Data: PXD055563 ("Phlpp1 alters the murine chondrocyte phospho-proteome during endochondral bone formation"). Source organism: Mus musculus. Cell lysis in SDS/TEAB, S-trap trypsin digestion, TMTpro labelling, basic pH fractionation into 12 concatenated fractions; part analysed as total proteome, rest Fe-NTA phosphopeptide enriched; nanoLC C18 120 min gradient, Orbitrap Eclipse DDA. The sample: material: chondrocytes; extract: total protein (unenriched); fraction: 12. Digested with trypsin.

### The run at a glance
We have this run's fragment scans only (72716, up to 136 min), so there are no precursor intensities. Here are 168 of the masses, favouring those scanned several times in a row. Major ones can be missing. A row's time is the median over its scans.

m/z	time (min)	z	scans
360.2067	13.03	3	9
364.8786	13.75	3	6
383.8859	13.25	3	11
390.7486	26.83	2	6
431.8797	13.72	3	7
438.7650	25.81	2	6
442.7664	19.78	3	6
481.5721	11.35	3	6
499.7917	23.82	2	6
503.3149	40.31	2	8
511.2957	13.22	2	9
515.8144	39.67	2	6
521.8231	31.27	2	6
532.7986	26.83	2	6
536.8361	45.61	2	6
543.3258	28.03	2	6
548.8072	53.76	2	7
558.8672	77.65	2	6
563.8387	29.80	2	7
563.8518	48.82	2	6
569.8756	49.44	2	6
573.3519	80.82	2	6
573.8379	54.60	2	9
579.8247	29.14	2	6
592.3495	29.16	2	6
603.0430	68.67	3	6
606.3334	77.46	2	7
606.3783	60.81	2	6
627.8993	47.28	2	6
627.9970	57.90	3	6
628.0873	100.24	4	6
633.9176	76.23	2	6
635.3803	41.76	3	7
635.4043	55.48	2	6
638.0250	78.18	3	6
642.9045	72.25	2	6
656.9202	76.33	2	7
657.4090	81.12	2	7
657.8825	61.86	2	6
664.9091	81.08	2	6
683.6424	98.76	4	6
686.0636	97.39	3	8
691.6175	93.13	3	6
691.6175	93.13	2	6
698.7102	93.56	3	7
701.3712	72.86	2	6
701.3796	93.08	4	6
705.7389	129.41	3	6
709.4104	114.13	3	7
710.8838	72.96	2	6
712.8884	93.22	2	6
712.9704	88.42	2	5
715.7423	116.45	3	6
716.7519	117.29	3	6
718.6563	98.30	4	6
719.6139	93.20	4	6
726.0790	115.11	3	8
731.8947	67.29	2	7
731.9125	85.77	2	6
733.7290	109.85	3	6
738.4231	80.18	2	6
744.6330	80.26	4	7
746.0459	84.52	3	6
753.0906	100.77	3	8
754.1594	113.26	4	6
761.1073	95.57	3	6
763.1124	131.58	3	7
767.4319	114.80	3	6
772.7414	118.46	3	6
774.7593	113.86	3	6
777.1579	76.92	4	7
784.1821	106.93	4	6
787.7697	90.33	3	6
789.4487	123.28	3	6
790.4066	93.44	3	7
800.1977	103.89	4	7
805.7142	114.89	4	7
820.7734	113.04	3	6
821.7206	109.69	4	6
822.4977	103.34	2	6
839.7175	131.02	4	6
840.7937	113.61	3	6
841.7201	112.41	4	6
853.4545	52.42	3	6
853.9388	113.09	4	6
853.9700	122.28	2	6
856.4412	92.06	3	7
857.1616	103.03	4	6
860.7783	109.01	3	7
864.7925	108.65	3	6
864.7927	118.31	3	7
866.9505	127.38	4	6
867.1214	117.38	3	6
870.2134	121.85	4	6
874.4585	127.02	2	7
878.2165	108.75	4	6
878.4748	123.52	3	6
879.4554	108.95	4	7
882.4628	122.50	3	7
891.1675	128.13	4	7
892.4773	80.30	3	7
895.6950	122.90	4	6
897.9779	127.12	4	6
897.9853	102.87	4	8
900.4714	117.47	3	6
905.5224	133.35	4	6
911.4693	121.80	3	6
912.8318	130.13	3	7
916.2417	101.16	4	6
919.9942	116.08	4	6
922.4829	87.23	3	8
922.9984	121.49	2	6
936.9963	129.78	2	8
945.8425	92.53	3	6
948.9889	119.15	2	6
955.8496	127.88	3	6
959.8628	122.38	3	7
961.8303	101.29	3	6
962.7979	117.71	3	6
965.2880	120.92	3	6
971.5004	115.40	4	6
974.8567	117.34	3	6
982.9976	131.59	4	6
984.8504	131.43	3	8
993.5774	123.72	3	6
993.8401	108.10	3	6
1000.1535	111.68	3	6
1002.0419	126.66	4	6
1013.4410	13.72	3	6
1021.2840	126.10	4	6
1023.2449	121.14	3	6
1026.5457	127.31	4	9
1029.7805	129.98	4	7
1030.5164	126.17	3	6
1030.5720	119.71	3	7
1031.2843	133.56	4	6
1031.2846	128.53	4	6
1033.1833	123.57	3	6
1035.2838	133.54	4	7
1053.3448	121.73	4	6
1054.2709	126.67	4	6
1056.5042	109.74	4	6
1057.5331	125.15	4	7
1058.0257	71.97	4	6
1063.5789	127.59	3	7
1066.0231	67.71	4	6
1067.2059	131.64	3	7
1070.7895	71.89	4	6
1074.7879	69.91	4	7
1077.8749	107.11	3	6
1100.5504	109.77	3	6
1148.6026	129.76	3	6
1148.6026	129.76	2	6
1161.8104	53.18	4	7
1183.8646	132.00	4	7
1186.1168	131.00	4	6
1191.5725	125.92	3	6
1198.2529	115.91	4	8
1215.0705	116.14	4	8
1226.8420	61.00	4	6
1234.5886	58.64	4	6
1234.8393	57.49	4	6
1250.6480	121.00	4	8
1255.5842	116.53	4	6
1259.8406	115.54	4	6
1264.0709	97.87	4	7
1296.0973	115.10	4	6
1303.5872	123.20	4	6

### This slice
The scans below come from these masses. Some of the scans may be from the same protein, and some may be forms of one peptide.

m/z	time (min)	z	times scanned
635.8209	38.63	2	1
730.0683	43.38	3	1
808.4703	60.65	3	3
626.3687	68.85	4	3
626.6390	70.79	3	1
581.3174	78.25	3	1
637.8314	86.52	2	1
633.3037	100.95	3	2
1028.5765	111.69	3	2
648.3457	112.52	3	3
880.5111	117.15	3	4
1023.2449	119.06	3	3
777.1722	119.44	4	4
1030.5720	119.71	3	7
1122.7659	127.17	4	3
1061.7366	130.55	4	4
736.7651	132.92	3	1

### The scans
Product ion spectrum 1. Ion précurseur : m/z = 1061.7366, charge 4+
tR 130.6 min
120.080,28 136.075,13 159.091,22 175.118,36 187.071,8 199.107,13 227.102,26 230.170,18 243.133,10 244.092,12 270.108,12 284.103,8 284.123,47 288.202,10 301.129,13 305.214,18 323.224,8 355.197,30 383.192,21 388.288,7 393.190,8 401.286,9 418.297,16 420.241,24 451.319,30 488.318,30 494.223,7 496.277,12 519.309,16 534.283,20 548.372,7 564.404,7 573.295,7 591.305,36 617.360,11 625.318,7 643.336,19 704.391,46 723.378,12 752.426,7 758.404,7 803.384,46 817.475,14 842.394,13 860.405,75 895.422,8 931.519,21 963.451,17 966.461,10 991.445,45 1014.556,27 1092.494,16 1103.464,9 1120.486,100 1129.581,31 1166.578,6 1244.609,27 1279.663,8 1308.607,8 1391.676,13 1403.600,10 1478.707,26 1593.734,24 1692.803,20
Candidate sequences:
#1 [TMTpro]-DNGPDGMEPEGVIESNWNEIVDSFDDM[Oxidation]NLSESLLR (0.99)
Assigned peaks:
b8	1120.486
b6	860.405
int PEG	284.123
b5	803.384
y6	704.391
b7	991.445
b3	591.305
y1	175.118
y10-CH4SO	1129.581
y4	488.318
imm. F	120.080
y9-CH4SO	1014.556
y11-CH4SO	1244.609
y13-CH4SO	1478.707
int EP	227.102
y14-CH4SO	1593.734
b1	420.241
imm. W	159.091
y8	931.519
int PEGV	383.192
b2	534.283
y15-CH4SO	1692.803
whole tag	305.214
a7	963.451
a8	1092.494
y7	817.475
y12-CH4SO	1391.676
b6-H2O	842.394
int NW	301.129
int EP-CO	199.107
int PEGVI	496.277
int GPD	270.108
int NE	244.092
y5	617.360
y2	288.202
b11	1403.600
int IE	243.133
b8-NH3	1103.464
y3	401.286
int EG	187.071
y11	1308.607
int PEGVIE	625.318
b3-H2O	573.295

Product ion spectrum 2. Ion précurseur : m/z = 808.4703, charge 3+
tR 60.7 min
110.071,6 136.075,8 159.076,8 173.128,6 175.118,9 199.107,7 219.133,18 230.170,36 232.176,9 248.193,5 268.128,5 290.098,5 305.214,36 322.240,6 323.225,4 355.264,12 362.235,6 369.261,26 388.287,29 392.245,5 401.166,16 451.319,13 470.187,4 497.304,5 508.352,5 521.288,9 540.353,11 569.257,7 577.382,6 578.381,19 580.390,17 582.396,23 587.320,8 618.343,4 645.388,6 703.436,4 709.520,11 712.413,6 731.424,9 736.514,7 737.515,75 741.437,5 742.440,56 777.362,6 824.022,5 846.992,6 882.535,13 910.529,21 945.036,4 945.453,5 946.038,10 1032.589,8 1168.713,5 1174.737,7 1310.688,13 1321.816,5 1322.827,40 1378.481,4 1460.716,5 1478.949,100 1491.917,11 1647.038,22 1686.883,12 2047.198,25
Candidate sequences:
#1 [TMTpro]-K[TMTpro]PPK[TMTpro]DPAPTSDSASL (0.90)
Assigned peaks:
b5	1478.949
b1	737.515
int PPK[TMTpro]D	742.440
whole tag	305.214
b1^2	369.261
b11	2047.198
b7	1647.038
int PPK[TMTpro]DPA	910.529
y2	219.133
int PTSD	401.166
y14	1686.883
a1	709.520
int PAPTSD	569.257
y8	777.362
int PK[TMTpro]D	645.388
b7^2	824.022
int SDS	290.098
y10	945.453

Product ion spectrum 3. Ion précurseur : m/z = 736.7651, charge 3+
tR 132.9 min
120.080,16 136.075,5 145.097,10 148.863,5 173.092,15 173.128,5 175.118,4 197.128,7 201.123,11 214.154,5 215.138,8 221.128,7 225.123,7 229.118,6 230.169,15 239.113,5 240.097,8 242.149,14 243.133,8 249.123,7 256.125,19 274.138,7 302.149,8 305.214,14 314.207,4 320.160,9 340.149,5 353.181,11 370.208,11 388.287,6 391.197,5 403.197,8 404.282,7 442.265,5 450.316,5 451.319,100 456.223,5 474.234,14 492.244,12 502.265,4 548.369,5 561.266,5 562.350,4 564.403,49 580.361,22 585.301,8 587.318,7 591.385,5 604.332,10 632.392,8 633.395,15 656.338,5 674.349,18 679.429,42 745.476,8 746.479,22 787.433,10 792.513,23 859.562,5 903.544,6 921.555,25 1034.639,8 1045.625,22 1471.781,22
Candidate sequences:
#1 TATFAISILQQIELDLK[TMTpro] (0.99)
Assigned peaks:
y1	451.319
y2	564.403
y3	679.429
y5	921.555
y4	792.513
b3-H2O	256.125
b7-H2O	674.349
imm. F	120.080
b2	173.092
int LQ	242.149
b5-H2O	474.234
whole tag	305.214
b5	492.244
int IS	201.123
int LQQ	370.208
b8-H2O	787.433
a2	145.097
int ATF	320.160
int IE-CO	215.138
y6	1034.639
int ATF-H2O	302.149
int IE	243.133
b4-H2O	403.197
b3	274.138
b6-H2O	587.318
int IE-H2O	225.123
int TF	249.123
int TF-CO	221.128
y5-H2O	903.544
int LD	229.118
int IS-CO	173.128
int SILQ	442.265
int LQ-CO	214.154
int ATFA	391.197
int ISI	314.207

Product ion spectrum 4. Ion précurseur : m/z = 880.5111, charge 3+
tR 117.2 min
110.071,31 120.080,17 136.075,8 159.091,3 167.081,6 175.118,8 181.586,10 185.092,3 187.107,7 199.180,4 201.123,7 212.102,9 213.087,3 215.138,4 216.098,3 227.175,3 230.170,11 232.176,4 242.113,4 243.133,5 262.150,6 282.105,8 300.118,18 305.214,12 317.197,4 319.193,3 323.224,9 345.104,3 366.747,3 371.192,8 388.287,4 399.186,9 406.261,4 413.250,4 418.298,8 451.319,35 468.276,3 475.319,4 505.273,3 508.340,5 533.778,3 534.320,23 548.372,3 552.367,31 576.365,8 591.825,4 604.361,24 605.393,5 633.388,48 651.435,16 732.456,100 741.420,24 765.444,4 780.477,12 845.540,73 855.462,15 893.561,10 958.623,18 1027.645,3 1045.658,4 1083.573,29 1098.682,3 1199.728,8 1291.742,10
Candidate sequences:
#1 [TMTpro]-TQVVLLSATMPSDVLEVTK[TMTpro] (0.99)
Assigned peaks:
b4	732.456
b5	845.540
b3	633.388
y1	451.319
y2	552.367
b2	534.320
int PSD	300.118
b6	958.623
y3	651.435
whole tag	305.214
y4	780.477
y9	1291.742
y5	893.561
int PSDV	399.186
b9-H2O	1199.728
int LS	201.123
int PS-H2O	167.081
int LE	243.133
a3	605.393
b1	406.261
int LL-CO	199.180
b7	1045.658
int LE-CO	215.138
b7-H2O	1027.645
int PS	185.092
b8-H2O	1098.682
int LL	227.175

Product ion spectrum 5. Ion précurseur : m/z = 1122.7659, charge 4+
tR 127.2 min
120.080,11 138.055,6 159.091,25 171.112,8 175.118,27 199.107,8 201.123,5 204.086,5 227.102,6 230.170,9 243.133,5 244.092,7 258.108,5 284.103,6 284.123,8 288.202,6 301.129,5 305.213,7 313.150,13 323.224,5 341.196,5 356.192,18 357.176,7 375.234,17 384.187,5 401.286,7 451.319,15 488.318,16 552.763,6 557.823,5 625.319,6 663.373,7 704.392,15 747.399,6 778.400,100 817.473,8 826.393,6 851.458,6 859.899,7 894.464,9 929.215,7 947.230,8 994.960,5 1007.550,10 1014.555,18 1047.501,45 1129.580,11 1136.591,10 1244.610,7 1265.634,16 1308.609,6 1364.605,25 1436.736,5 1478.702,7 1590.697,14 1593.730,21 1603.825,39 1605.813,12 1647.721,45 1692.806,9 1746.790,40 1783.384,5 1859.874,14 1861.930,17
Relative to scan 1, this peptide measures about 244.12 Da heavier. Recurring here: that scan's y1, y2, y3, y4, y6, y7 and y11. Shifted by that mass: scan 1's b2 to 778.400 (b4 here), b5 to 1047.501 (b7 here), b8 to 1364.605 (b10 here), b11 to 1647.721 (b13 here).
Candidate sequences:
#1 [TMTpro]-SRDN[Deamidated]GPDGMEPEGVIESNWNEIVDSFDDM[Oxidation]NLSESLLR (0.85)
#2 anything else (0.15)
Assigned peaks:
b4	778.400
b7	1047.501
b13	1647.721
b14	1746.790
y1	175.118
b10	1364.605
imm. W	159.091
y14-CH4SO	1593.730
y9-CH4SO	1014.555
y4	488.318
y6	704.392
b15	1859.874
b12	1590.697
imm. F	120.080
y10-CH4SO	1129.580
y15-CH4SO	1692.806
int PEG	284.123
y7	817.473
int EP-CO	199.107
y11-CH4SO	1244.610
y13-CH4SO	1478.702
int NE	244.092
whole tag	305.213
b3	663.373
y3	401.286
int NEI	357.176
y11	1308.609
b8^2	552.763
y2	288.202
int EP	227.102
int PEGVIE	625.319
int LS	201.123
int NW	301.129
int IE	243.133
b16^2	994.960

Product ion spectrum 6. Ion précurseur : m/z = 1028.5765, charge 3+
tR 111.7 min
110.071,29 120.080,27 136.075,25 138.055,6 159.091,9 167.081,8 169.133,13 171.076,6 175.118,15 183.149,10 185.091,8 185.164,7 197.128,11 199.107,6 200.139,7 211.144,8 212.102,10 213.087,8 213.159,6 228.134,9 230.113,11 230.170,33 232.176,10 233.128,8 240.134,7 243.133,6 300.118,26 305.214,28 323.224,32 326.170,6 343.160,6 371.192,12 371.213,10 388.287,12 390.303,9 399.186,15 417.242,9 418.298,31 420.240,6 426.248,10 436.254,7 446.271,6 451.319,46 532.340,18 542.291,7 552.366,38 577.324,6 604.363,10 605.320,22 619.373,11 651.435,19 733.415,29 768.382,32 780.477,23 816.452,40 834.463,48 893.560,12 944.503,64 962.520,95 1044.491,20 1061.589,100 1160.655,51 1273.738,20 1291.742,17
Against scan 4, the neutral mass is about 444.20 Da heavier. The peaks in common include that scan's y1, y2, y3, y4, y5 and y9.
Candidate sequences:
#1 [TMTpro]-LNSNTQVVLLSATM[Oxidation]PSDVLEVTK[TMTpro] (0.99)
Assigned peaks:
b7	1061.589
b6	962.520
b6-H2O	944.503
b8	1160.655
b5	834.463
y1	451.319
b5-H2O	816.452
y2	552.366
b1	418.298
b4	733.415
whole tag	305.214
int PSD	300.118
y4	780.477
b9	1273.738
y3	651.435
b2	532.340
y9	1291.742
int PSDV	399.186
y5	893.560
int TQ	230.113
b3	619.373
int TQ-H2O	212.102
a1	390.303
int QV	228.134
int PS	185.091
int PS-H2O	167.081
int VL-CO	185.164
int QV-CO	200.139
int VL	213.159
int LE	243.133

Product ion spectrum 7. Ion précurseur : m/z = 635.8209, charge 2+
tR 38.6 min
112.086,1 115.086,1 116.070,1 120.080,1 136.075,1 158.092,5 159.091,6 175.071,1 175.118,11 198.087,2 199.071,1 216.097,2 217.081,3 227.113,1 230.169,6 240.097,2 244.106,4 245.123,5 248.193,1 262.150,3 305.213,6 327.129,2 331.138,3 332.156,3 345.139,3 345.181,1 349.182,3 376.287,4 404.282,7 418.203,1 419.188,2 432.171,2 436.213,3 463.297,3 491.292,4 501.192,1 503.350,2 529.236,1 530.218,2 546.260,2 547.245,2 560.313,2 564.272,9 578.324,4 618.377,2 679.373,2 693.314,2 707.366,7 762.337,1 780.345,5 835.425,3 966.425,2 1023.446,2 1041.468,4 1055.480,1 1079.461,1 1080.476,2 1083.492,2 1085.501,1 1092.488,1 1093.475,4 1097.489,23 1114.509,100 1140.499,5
Candidate sequences:
#1 [TMTpro]-WSEQSSSR (0.99)
Assigned peaks:
y1	175.118
y5	564.272
b3	707.366
imm. W	159.091
whole tag	305.213
y1-NH3	158.092
y7	780.345
y2-NH3	245.123
b1	491.292
b2	578.324
y3	349.182
a1	463.297
int SEQ	345.139
b4	835.425
y2	262.150
y4	436.213
y3-NH3	332.156
y5-NH3	547.245
int SEQ-H2O	327.129
b2-H2O	560.313
y6	693.314
y5-H2O	546.260
a3	679.373
y4-NH3	419.188
int SEQS	432.171
imm. R-NH3	112.086
y7-H2O	762.337
y4-H2O	418.203

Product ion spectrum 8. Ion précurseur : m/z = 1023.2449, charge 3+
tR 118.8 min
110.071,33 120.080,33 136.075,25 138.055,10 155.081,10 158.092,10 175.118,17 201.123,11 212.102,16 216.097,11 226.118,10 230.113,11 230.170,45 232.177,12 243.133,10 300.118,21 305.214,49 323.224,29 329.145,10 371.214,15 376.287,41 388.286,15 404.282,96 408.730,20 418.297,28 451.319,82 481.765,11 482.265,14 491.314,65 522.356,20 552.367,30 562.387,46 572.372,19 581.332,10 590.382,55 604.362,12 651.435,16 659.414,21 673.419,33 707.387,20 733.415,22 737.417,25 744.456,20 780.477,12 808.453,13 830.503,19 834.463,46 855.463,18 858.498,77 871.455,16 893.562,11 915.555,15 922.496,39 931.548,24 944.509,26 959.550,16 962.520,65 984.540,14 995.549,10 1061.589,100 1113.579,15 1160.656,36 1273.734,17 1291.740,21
Compared with scan 6, the neutral mass is about 15.99 Da lighter. The peaks in common include that scan's b8, b9, y1, y2, y3, y4, y5 and y9.
Candidate sequences:
#1 [TMTpro]-LNSNTQVVLLSATMPSDVLEVTK[TMTpro] (0.99)
Assigned peaks:
b7	1061.589
y1	451.319
b6	962.520
whole tag	305.214
b5	834.463
b8	1160.656
y2	552.367
b1	418.297
b6-H2O	944.509
b4	733.415
int PSD	300.118
y9	1291.740
b9	1273.734
y3	651.435
y4	780.477
y5	893.562
y16-NH3^2	995.549

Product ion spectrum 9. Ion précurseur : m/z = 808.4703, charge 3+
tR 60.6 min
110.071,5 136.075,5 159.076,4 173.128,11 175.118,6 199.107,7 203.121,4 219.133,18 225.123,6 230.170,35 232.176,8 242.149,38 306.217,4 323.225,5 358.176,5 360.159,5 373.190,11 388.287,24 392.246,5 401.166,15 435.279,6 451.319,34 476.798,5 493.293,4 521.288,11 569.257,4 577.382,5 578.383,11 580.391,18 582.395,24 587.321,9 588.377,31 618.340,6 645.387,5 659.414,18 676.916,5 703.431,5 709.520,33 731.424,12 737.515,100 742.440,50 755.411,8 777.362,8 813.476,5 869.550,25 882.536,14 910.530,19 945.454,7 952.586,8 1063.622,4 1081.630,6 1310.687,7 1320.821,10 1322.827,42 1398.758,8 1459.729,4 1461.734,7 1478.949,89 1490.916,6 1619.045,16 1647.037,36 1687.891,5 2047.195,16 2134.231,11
The same precursor as scan 2 and at about the same time. Shared peaks include scan 2's b1, b5, b7, b11, y2, y8 and y10.
Candidate sequences:
#1 [TMTpro]-K[TMTpro]PPK[TMTpro]DPAPTSDSASL (0.90)
Assigned peaks:
b1	737.515
b5	1478.949
int PPK[TMTpro]D	742.440
b7	1647.037
a1	709.520
int PPK[TMTpro]DPA	910.530
y2	219.133
a7	1619.045
b11	2047.195
int PTSD	401.166
b12	2134.231
y8	777.362
y10	945.454
int PK[TMTpro]D	645.387
int PK[TMTpro]DPA	813.476
int PAPTSD	569.257

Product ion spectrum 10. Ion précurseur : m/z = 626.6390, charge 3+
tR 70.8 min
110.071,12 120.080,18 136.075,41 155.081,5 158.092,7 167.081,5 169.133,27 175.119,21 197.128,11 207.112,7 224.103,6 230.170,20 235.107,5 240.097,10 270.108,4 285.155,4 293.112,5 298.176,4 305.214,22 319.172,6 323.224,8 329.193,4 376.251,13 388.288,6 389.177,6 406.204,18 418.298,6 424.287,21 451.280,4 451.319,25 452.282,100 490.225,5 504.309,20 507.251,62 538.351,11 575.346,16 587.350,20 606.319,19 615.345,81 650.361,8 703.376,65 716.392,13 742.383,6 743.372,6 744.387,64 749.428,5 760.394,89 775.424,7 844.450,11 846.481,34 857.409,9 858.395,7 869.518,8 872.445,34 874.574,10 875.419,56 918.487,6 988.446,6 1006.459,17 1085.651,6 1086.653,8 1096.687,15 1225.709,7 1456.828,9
Candidate sequences:
#1 [TMTpro]-FYEQMN[Deamidated]GPVTSGSR (0.99)
Assigned peaks:
b1	452.282
y8	760.394
b2	615.345
y7	703.376
b3	744.387
y5	507.251
y9	875.419
imm. Y	136.075
b4	872.445
int PV-CO	169.133
whole tag	305.214
a1	424.287
y1	175.119
a2	587.350
y6	606.319
imm. F	120.080
y4	406.204
y10	1006.459
a3	716.392
int PV	197.128
a4	844.450
y9-H2O	857.409
y9-NH3	858.395
y1-NH3	158.092
y3	319.172
y10-H2O	988.446
y8-NH3	743.372
y4-NH3	389.177
y8-H2O	742.383
int GP	155.081
y5-NH3	490.225
int YE	293.112
int N[Deamidated]GP	270.108
int PVT	298.176

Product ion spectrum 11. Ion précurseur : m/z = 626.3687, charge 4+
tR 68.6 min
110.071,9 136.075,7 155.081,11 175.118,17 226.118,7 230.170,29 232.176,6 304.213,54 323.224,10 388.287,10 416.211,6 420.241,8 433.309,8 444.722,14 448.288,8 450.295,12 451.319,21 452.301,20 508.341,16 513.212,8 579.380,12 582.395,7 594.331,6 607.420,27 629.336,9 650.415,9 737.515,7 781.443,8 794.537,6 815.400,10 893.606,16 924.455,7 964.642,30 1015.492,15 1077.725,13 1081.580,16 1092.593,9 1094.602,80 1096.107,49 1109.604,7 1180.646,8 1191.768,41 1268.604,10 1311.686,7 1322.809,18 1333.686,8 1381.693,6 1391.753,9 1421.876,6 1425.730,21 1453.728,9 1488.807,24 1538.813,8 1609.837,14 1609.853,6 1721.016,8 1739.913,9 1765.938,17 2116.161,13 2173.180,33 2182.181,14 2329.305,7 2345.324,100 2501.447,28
Candidate sequences:
#1 [TMTpro]-K[TMTpro]GVAINMVTEEDK[TMTpro]R (0.99)
Assigned peaks:
y2^2	304.213
b6	1191.768
b4	964.642
y2	607.420
y9	1425.730
b7	1322.809
y13	1765.938
y1	175.118
b3	893.606
y6	1081.580
b5	1077.725
y7	1180.646
y10	1538.813
y8	1311.686
b1	737.515
b2	794.537
b8	1421.876
y11	1609.853

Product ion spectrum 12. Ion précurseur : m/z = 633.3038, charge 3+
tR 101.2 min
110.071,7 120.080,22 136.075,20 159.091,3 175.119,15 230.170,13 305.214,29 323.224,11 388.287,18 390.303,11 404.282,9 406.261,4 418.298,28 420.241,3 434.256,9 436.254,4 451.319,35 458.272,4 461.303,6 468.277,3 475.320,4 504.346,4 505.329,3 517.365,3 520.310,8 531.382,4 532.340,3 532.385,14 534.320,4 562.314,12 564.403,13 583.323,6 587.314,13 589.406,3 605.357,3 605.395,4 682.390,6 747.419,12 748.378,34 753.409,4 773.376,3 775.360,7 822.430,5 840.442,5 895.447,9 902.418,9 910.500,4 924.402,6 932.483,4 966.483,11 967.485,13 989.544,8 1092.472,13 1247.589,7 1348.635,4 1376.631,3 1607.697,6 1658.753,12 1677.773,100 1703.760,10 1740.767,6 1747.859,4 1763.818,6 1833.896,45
Candidate sequences:
#1 [TMTpro]-MFVLDEADEM[Oxidation]LSR plus a sodium ion in place of a proton (+21.982 Da), site not determined (0.40)
#2 anything else (0.60)
Assigned peaks:
whole tag	305.214
imm. F	120.080
y1	175.119
y5-CH4SO	587.314
y8-CH4SO	902.418
b8	1247.589
b2	583.323
b3	682.390
y4-CH4SO	458.272
a9	1348.635
b5	932.483
b1	436.254
b9	1376.631
y7-CH4SO	773.376

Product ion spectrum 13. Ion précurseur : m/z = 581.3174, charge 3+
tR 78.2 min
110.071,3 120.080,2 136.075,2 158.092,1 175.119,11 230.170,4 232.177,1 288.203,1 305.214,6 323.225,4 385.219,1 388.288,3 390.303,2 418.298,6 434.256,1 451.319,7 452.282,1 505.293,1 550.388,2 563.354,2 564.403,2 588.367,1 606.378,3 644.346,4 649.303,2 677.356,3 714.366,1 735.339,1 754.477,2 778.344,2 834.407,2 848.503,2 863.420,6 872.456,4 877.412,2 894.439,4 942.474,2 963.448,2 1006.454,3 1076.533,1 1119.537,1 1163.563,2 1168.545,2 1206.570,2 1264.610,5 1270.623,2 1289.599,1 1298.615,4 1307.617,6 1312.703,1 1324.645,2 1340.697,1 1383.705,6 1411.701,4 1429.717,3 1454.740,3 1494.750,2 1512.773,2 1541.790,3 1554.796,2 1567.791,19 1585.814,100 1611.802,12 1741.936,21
Candidate sequences:
#1 [TMTpro]-ITSLEVENQNLR with a sodium ion in place of a proton (+21.982 Da); the site is not settled (0.90)
Assigned peaks:
prec	1741.936
y1	175.119
b1	418.298
whole tag	305.214
y11-NH3	1307.617
y7	872.456
y5	644.346
b3	606.378
b10	1454.740
y8-NH3	1006.454
y10-NH3	1206.570
a1	390.303
y11	1324.645
b3-H2O	588.367
y3-NH3	385.219
b9	1340.697
y2	288.203
y1-NH3	158.092
y9-NH3	1119.537
a9	1312.703

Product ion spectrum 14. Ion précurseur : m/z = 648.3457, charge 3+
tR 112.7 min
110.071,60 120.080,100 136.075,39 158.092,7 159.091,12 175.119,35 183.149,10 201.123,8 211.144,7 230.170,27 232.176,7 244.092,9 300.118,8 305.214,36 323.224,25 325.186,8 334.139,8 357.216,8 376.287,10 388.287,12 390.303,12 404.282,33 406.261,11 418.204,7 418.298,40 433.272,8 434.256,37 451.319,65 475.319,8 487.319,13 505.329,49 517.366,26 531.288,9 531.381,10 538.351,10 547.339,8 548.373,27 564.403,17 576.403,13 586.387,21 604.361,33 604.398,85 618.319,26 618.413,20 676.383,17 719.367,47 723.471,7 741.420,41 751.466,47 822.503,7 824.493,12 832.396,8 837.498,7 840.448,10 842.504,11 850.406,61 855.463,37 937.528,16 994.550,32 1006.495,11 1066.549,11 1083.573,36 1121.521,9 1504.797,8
Candidate sequences:
#1 [TMTpro]-LSVFAN[Deamidated]GVMTSIQDR (0.99)
Assigned peaks:
imm. F	120.080
b3	604.398
y7	850.406
b2	505.329
y6	719.367
b4	751.466
b1	418.298
whole tag	305.214
y1	175.119
b7	994.550
y5	618.319
b3-H2O	586.387
b6	937.528
b2-H2O	487.319
a3	576.403
a1	390.303
y9	1006.495
y10	1121.521
int QD	244.092
y4	531.288
int FAN[Deamidated]	334.139
int SI	201.123
y7-H2O	832.396
a4	723.471
y3	418.204
b5	822.503
y1-NH3	158.092

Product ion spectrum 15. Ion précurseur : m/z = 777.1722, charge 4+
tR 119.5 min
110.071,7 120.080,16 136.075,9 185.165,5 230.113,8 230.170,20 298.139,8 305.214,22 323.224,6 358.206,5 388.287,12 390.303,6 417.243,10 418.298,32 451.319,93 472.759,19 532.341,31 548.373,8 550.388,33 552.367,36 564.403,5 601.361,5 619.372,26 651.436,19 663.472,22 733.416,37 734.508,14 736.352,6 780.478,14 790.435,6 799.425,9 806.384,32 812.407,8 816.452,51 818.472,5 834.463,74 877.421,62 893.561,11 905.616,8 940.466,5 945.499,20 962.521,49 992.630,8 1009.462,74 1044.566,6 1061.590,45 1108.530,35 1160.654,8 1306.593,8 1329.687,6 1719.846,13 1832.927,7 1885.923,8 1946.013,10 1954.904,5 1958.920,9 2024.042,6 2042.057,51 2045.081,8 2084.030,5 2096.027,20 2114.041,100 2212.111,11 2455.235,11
Compared with scan 8, this peptide measures about 37.95 Da heavier. Recurring here: that scan's b6, b7, b8, y1, y2, y3, y4 and y5. Shifted by that mass: that scan's y9 to 1329.687.
Candidate sequences:
#1 [TMTpro]-LNSNTQVVLLSATMPSDVLEVTK[TMTpro] and a calcium ion in place of two protons (+37.947 Da), position not fixed by the fragments (0.90)
Assigned peaks:
b17	2114.041
y1	451.319
b5	834.463
b5-H2O	816.452
b6	962.521
b7	1061.590
b4	733.416
y2	552.367
b1	418.298
b2	532.341
b3	619.372
whole tag	305.214
b17-H2O	2096.027
b6-NH3	945.499
y3	651.436
y4	780.478
y13	1719.846
b20	2455.235
y5	893.561
y15	1946.013
y6	992.630
int TQ	230.113
b8	1160.654
y16	2045.081
y14	1832.927
a1	390.303
b7-NH3	1044.566
y9	1329.687
b3-H2O	601.361

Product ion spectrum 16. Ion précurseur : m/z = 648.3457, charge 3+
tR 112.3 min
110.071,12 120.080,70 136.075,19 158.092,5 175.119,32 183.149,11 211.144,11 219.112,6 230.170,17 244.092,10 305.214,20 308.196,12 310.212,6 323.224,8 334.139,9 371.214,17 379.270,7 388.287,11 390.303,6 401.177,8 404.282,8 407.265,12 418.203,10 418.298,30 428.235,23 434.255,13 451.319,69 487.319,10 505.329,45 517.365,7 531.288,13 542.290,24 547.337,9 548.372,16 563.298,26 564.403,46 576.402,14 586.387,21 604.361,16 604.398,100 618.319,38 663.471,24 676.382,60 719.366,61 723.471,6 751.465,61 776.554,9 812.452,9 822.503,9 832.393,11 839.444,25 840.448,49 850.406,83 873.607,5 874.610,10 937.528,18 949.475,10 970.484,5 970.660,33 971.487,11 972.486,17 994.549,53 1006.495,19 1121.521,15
Same precursor as scan 14 and at about the same time. Shared peaks include scan 14's y1, y3, y4, y5, y6, y7, y9 and y10.
Candidate sequences:
#1 [TMTpro]-LSVFAN[Deamidated]GVMTSIQDR (0.99)
Assigned peaks:
b3	604.398
y7	850.406
imm. F	120.080
b4	751.465
y6	719.366
b7	994.549
b2	505.329
y5	618.319
y1	175.119
b1	418.298
b3-H2O	586.387
whole tag	305.214
y9	1006.495
b6	937.528
y10	1121.521
a3	576.402
y4	531.288
y7-H2O	832.393
int QD	244.092
y8	949.475
y3	418.203
b2-H2O	487.319
b5	822.503
int FAN[Deamidated]	334.139
y3-NH3	401.177
a4	723.471
int FA	219.112
a1	390.303
y1-NH3	158.092

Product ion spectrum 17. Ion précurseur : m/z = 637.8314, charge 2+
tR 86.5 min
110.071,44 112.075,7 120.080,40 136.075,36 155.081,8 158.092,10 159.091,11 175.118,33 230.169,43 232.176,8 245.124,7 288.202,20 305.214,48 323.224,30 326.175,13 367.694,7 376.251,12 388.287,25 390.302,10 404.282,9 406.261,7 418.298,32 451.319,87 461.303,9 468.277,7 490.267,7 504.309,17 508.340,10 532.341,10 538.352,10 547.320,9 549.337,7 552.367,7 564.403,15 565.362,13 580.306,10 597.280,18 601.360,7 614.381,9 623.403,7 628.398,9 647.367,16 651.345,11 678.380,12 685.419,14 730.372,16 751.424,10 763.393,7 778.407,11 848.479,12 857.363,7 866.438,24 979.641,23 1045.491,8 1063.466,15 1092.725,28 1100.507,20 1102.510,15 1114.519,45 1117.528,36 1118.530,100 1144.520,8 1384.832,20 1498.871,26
Candidate sequences:
#1 [TMTpro]-LMEMGFSR (0.95)
Assigned peaks:
whole tag	305.214
imm. F	120.080
y1	175.118
b1	418.298
b5	866.438
y5	597.280
b3	678.380
a1	390.302
y1-NH3	158.092
y2-NH3	245.124
b2	549.337
y7	857.363

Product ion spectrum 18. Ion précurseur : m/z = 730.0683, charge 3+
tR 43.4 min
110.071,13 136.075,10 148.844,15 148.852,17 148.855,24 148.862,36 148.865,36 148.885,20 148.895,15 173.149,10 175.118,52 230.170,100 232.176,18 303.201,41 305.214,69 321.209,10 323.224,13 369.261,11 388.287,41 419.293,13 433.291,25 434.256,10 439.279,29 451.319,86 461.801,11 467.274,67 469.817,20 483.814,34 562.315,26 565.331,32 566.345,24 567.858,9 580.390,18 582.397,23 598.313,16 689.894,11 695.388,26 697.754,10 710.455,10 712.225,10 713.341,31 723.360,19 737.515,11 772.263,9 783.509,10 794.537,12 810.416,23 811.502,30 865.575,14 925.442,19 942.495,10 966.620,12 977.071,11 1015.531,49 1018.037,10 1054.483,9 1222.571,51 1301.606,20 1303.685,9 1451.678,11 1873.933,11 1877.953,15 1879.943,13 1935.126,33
Candidate sequences:
#1 [TMTpro]-K[TMTpro]GATPAEDDEDK[TMTpro] (0.99)
Assigned peaks:
y1	451.319
whole tag	305.214
y8	1222.571
b4^2	483.814
y3	695.388
b3^2	433.291
y2	566.345
y4	810.416
y5	925.442
b3	865.575
b4	966.620
b2	794.537
b8^2	689.894
y11	1451.678
b1	737.515
b1^2	369.261
y6	1054.483
b6^2	567.858

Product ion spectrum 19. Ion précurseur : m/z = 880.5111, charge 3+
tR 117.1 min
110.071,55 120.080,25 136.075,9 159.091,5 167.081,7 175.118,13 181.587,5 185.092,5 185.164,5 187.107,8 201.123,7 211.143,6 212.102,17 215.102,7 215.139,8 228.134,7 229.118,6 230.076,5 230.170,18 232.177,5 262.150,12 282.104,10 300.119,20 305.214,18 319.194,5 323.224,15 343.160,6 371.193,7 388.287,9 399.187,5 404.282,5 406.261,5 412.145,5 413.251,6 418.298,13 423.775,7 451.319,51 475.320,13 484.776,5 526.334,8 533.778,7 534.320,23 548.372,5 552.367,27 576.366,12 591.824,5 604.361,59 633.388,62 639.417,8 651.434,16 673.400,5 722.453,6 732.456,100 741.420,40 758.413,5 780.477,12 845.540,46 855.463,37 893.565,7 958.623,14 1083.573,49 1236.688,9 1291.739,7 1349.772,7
Same precursor as scan 4 and at about the same time. Shared peaks include scan 4's b5, b6, y1, y2, y3, y4, y5 and y9.
Candidate sequences:
#1 [TMTpro]-TQVVLLSATMPSDVLEVTK[TMTpro] (0.99)
Assigned peaks:
b4	732.456
b3	633.388
y1	451.319
b5	845.540
y2	552.367
b2	534.320
int PSD	300.119
whole tag	305.214
y3	651.434
b6	958.623
y4	780.477
y5	893.565
y9	1291.739
int PSDV	399.187
b1	406.261

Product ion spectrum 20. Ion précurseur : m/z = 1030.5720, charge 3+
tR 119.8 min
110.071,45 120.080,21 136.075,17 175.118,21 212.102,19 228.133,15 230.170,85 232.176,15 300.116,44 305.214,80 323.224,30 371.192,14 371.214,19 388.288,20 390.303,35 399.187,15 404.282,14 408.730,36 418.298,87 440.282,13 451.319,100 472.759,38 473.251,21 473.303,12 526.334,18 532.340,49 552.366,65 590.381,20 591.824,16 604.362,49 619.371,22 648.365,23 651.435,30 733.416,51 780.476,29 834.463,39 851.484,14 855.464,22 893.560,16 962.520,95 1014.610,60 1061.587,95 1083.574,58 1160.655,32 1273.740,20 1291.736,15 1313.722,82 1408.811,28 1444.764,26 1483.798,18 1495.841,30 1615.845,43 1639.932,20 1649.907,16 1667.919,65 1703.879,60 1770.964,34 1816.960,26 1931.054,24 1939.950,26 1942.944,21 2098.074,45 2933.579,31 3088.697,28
Against scan 8, this peptide measures about 21.98 Da heavier. Recurring here: scan 8's b7, b8, b9, y1, y2, y3, y4 and y5. Shifted by that mass: that scan's y9 to 1313.722.
Candidate sequences:
#1 [TMTpro]-LNSNTQVVLLSATMPSDVLEVTK[TMTpro], carrying a sodium ion in place of a proton (+21.982 Da) at an undetermined site (0.90)
Assigned peaks:
y1	451.319
b7	1061.587
b6	962.520
b1	418.298
y9	1313.722
whole tag	305.214
y2	552.366
y13	1703.879
b4	733.416
b2	532.340
b17	2098.074
b5	834.463
a1	390.303
b8	1160.655
y3	651.435
y4	780.476
y14	1816.960
y10	1444.764
y9-H2O^2	648.365
b3	619.371
b9	1273.740
y5	893.560
int QV	228.133

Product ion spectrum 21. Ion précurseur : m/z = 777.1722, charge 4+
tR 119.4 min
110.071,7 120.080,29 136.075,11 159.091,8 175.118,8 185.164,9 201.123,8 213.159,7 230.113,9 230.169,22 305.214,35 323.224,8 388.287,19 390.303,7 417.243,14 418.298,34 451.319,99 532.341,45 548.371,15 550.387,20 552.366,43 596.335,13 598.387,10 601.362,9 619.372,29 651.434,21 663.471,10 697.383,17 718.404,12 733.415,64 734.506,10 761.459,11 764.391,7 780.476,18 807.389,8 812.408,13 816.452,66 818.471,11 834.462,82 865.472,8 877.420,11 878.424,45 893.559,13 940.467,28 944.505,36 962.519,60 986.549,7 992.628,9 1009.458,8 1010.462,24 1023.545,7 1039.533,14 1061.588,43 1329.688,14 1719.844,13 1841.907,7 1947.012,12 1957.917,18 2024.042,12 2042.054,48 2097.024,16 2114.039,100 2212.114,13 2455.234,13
The same precursor as scan 15 and at about the same time. The peaks in common include scan 15's y1, y2, y3, y4, y5, y6, y9 and y13.
Candidate sequences:
#1 [TMTpro]-LNSNTQVVLLSATMPSDVLEVTK[TMTpro] with a calcium ion in place of two protons (+37.947 Da) (unlocalised) (0.90)
Assigned peaks:
b17	2114.039
y1	451.319
b5	834.462
b5-H2O	816.452
b4	733.415
b6	962.519
b2	532.341
y2	552.366
b7	1061.588
b6-H2O	944.505
whole tag	305.214
b1	418.298
b3	619.372
y3	651.434
y4	780.476
b17-NH3	2097.024
y9	1329.688
y5	893.559
b20	2455.234
y13	1719.844
y6	992.628
b3-H2O	601.362
int TQ	230.113
int VL-CO	185.164
int LS	201.123
int VL	213.159
a1	390.303

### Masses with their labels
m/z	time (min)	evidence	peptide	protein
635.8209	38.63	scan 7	[TMTpro]-WSEQSSSR	Arfgap3
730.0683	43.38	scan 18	[TMTpro]-K[TMTpro]GATPAEDDEDK[TMTpro]	Eef1d
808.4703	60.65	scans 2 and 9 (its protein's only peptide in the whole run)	[TMTpro]-K[TMTpro]PPK[TMTpro]DPAPTSDSASL	Mettl6 (rests on one peptide)
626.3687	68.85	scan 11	[TMTpro]-K[TMTpro]GVAINMVTEEDK[TMTpro]R	Eif4a1
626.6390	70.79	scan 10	[TMTpro]-FYEQMN[Deamidated]GPVTSGSR	Eef1d
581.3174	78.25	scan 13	[TMTpro]-ITSLEVENQNLR + a sodium ion in place of a proton (+21.982 Da) (site open)	Eef1d
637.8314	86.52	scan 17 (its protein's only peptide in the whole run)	[TMTpro]-LMEMGFSR	Ubac2 (rests on one peptide)
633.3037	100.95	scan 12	[TMTpro]-MFVLDEADEM[Oxidation]LSR with a sodium ion in place of a proton (+21.982 Da) (unlocalised) (only a guess)	Eif4a1 (or a close relative), if the peptide is right
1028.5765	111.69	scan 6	[TMTpro]-LNSNTQVVLLSATM[Oxidation]PSDVLEVTK[TMTpro]	Eif4a1
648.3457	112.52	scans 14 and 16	[TMTpro]-LSVFAN[Deamidated]GVMTSIQDR	Arfgap3
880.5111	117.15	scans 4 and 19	[TMTpro]-TQVVLLSATMPSDVLEVTK[TMTpro]	Eif4a1
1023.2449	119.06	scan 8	[TMTpro]-LNSNTQVVLLSATMPSDVLEVTK[TMTpro]	Eif4a1
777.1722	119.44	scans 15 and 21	[TMTpro]-LNSNTQVVLLSATMPSDVLEVTK[TMTpro], carrying a calcium ion in place of two protons (+37.947 Da) at an undetermined site	Eif4a1
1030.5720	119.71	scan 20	[TMTpro]-LNSNTQVVLLSATMPSDVLEVTK[TMTpro] with a sodium ion in place of a proton (+21.982 Da) (unlocalised)	Eif4a1
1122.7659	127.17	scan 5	[TMTpro]-SRDN[Deamidated]GPDGMEPEGVIESNWNEIVDSFDDM[Oxidation]NLSESLLR	Eif4a1
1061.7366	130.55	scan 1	[TMTpro]-DNGPDGMEPEGVIESNWNEIVDSFDDM[Oxidation]NLSESLLR	Eif4a1
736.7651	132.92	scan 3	TATFAISILQQIELDLK[TMTpro]	Eif4a1

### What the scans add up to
- Scans 1, 3, 4, 5, 6, 8, 11, 15, 19, 20 and 21: 6 peptides of Eukaryotic initiation factor 4A-I (Eif4a1, P60843). These scans cover residues 9-45, 83-99, 203-225 and 369-382 of its 406 residues. Scan 12 may belong here too.
- Scans 7, 14 and 16: 2 peptides of ADP-ribosylation factor GTPase-activating protein 3 (Arfgap3, A0A0R4J0T8). These scans cover residues 356-363 and 507-521 of its 524 residues.
- Scans 10, 13 and 18: 3 peptides of Elongation factor 1-delta (Eef1d, P57776). These scans cover residues 25-38, 84-95 and 144-155 of its 281 residues.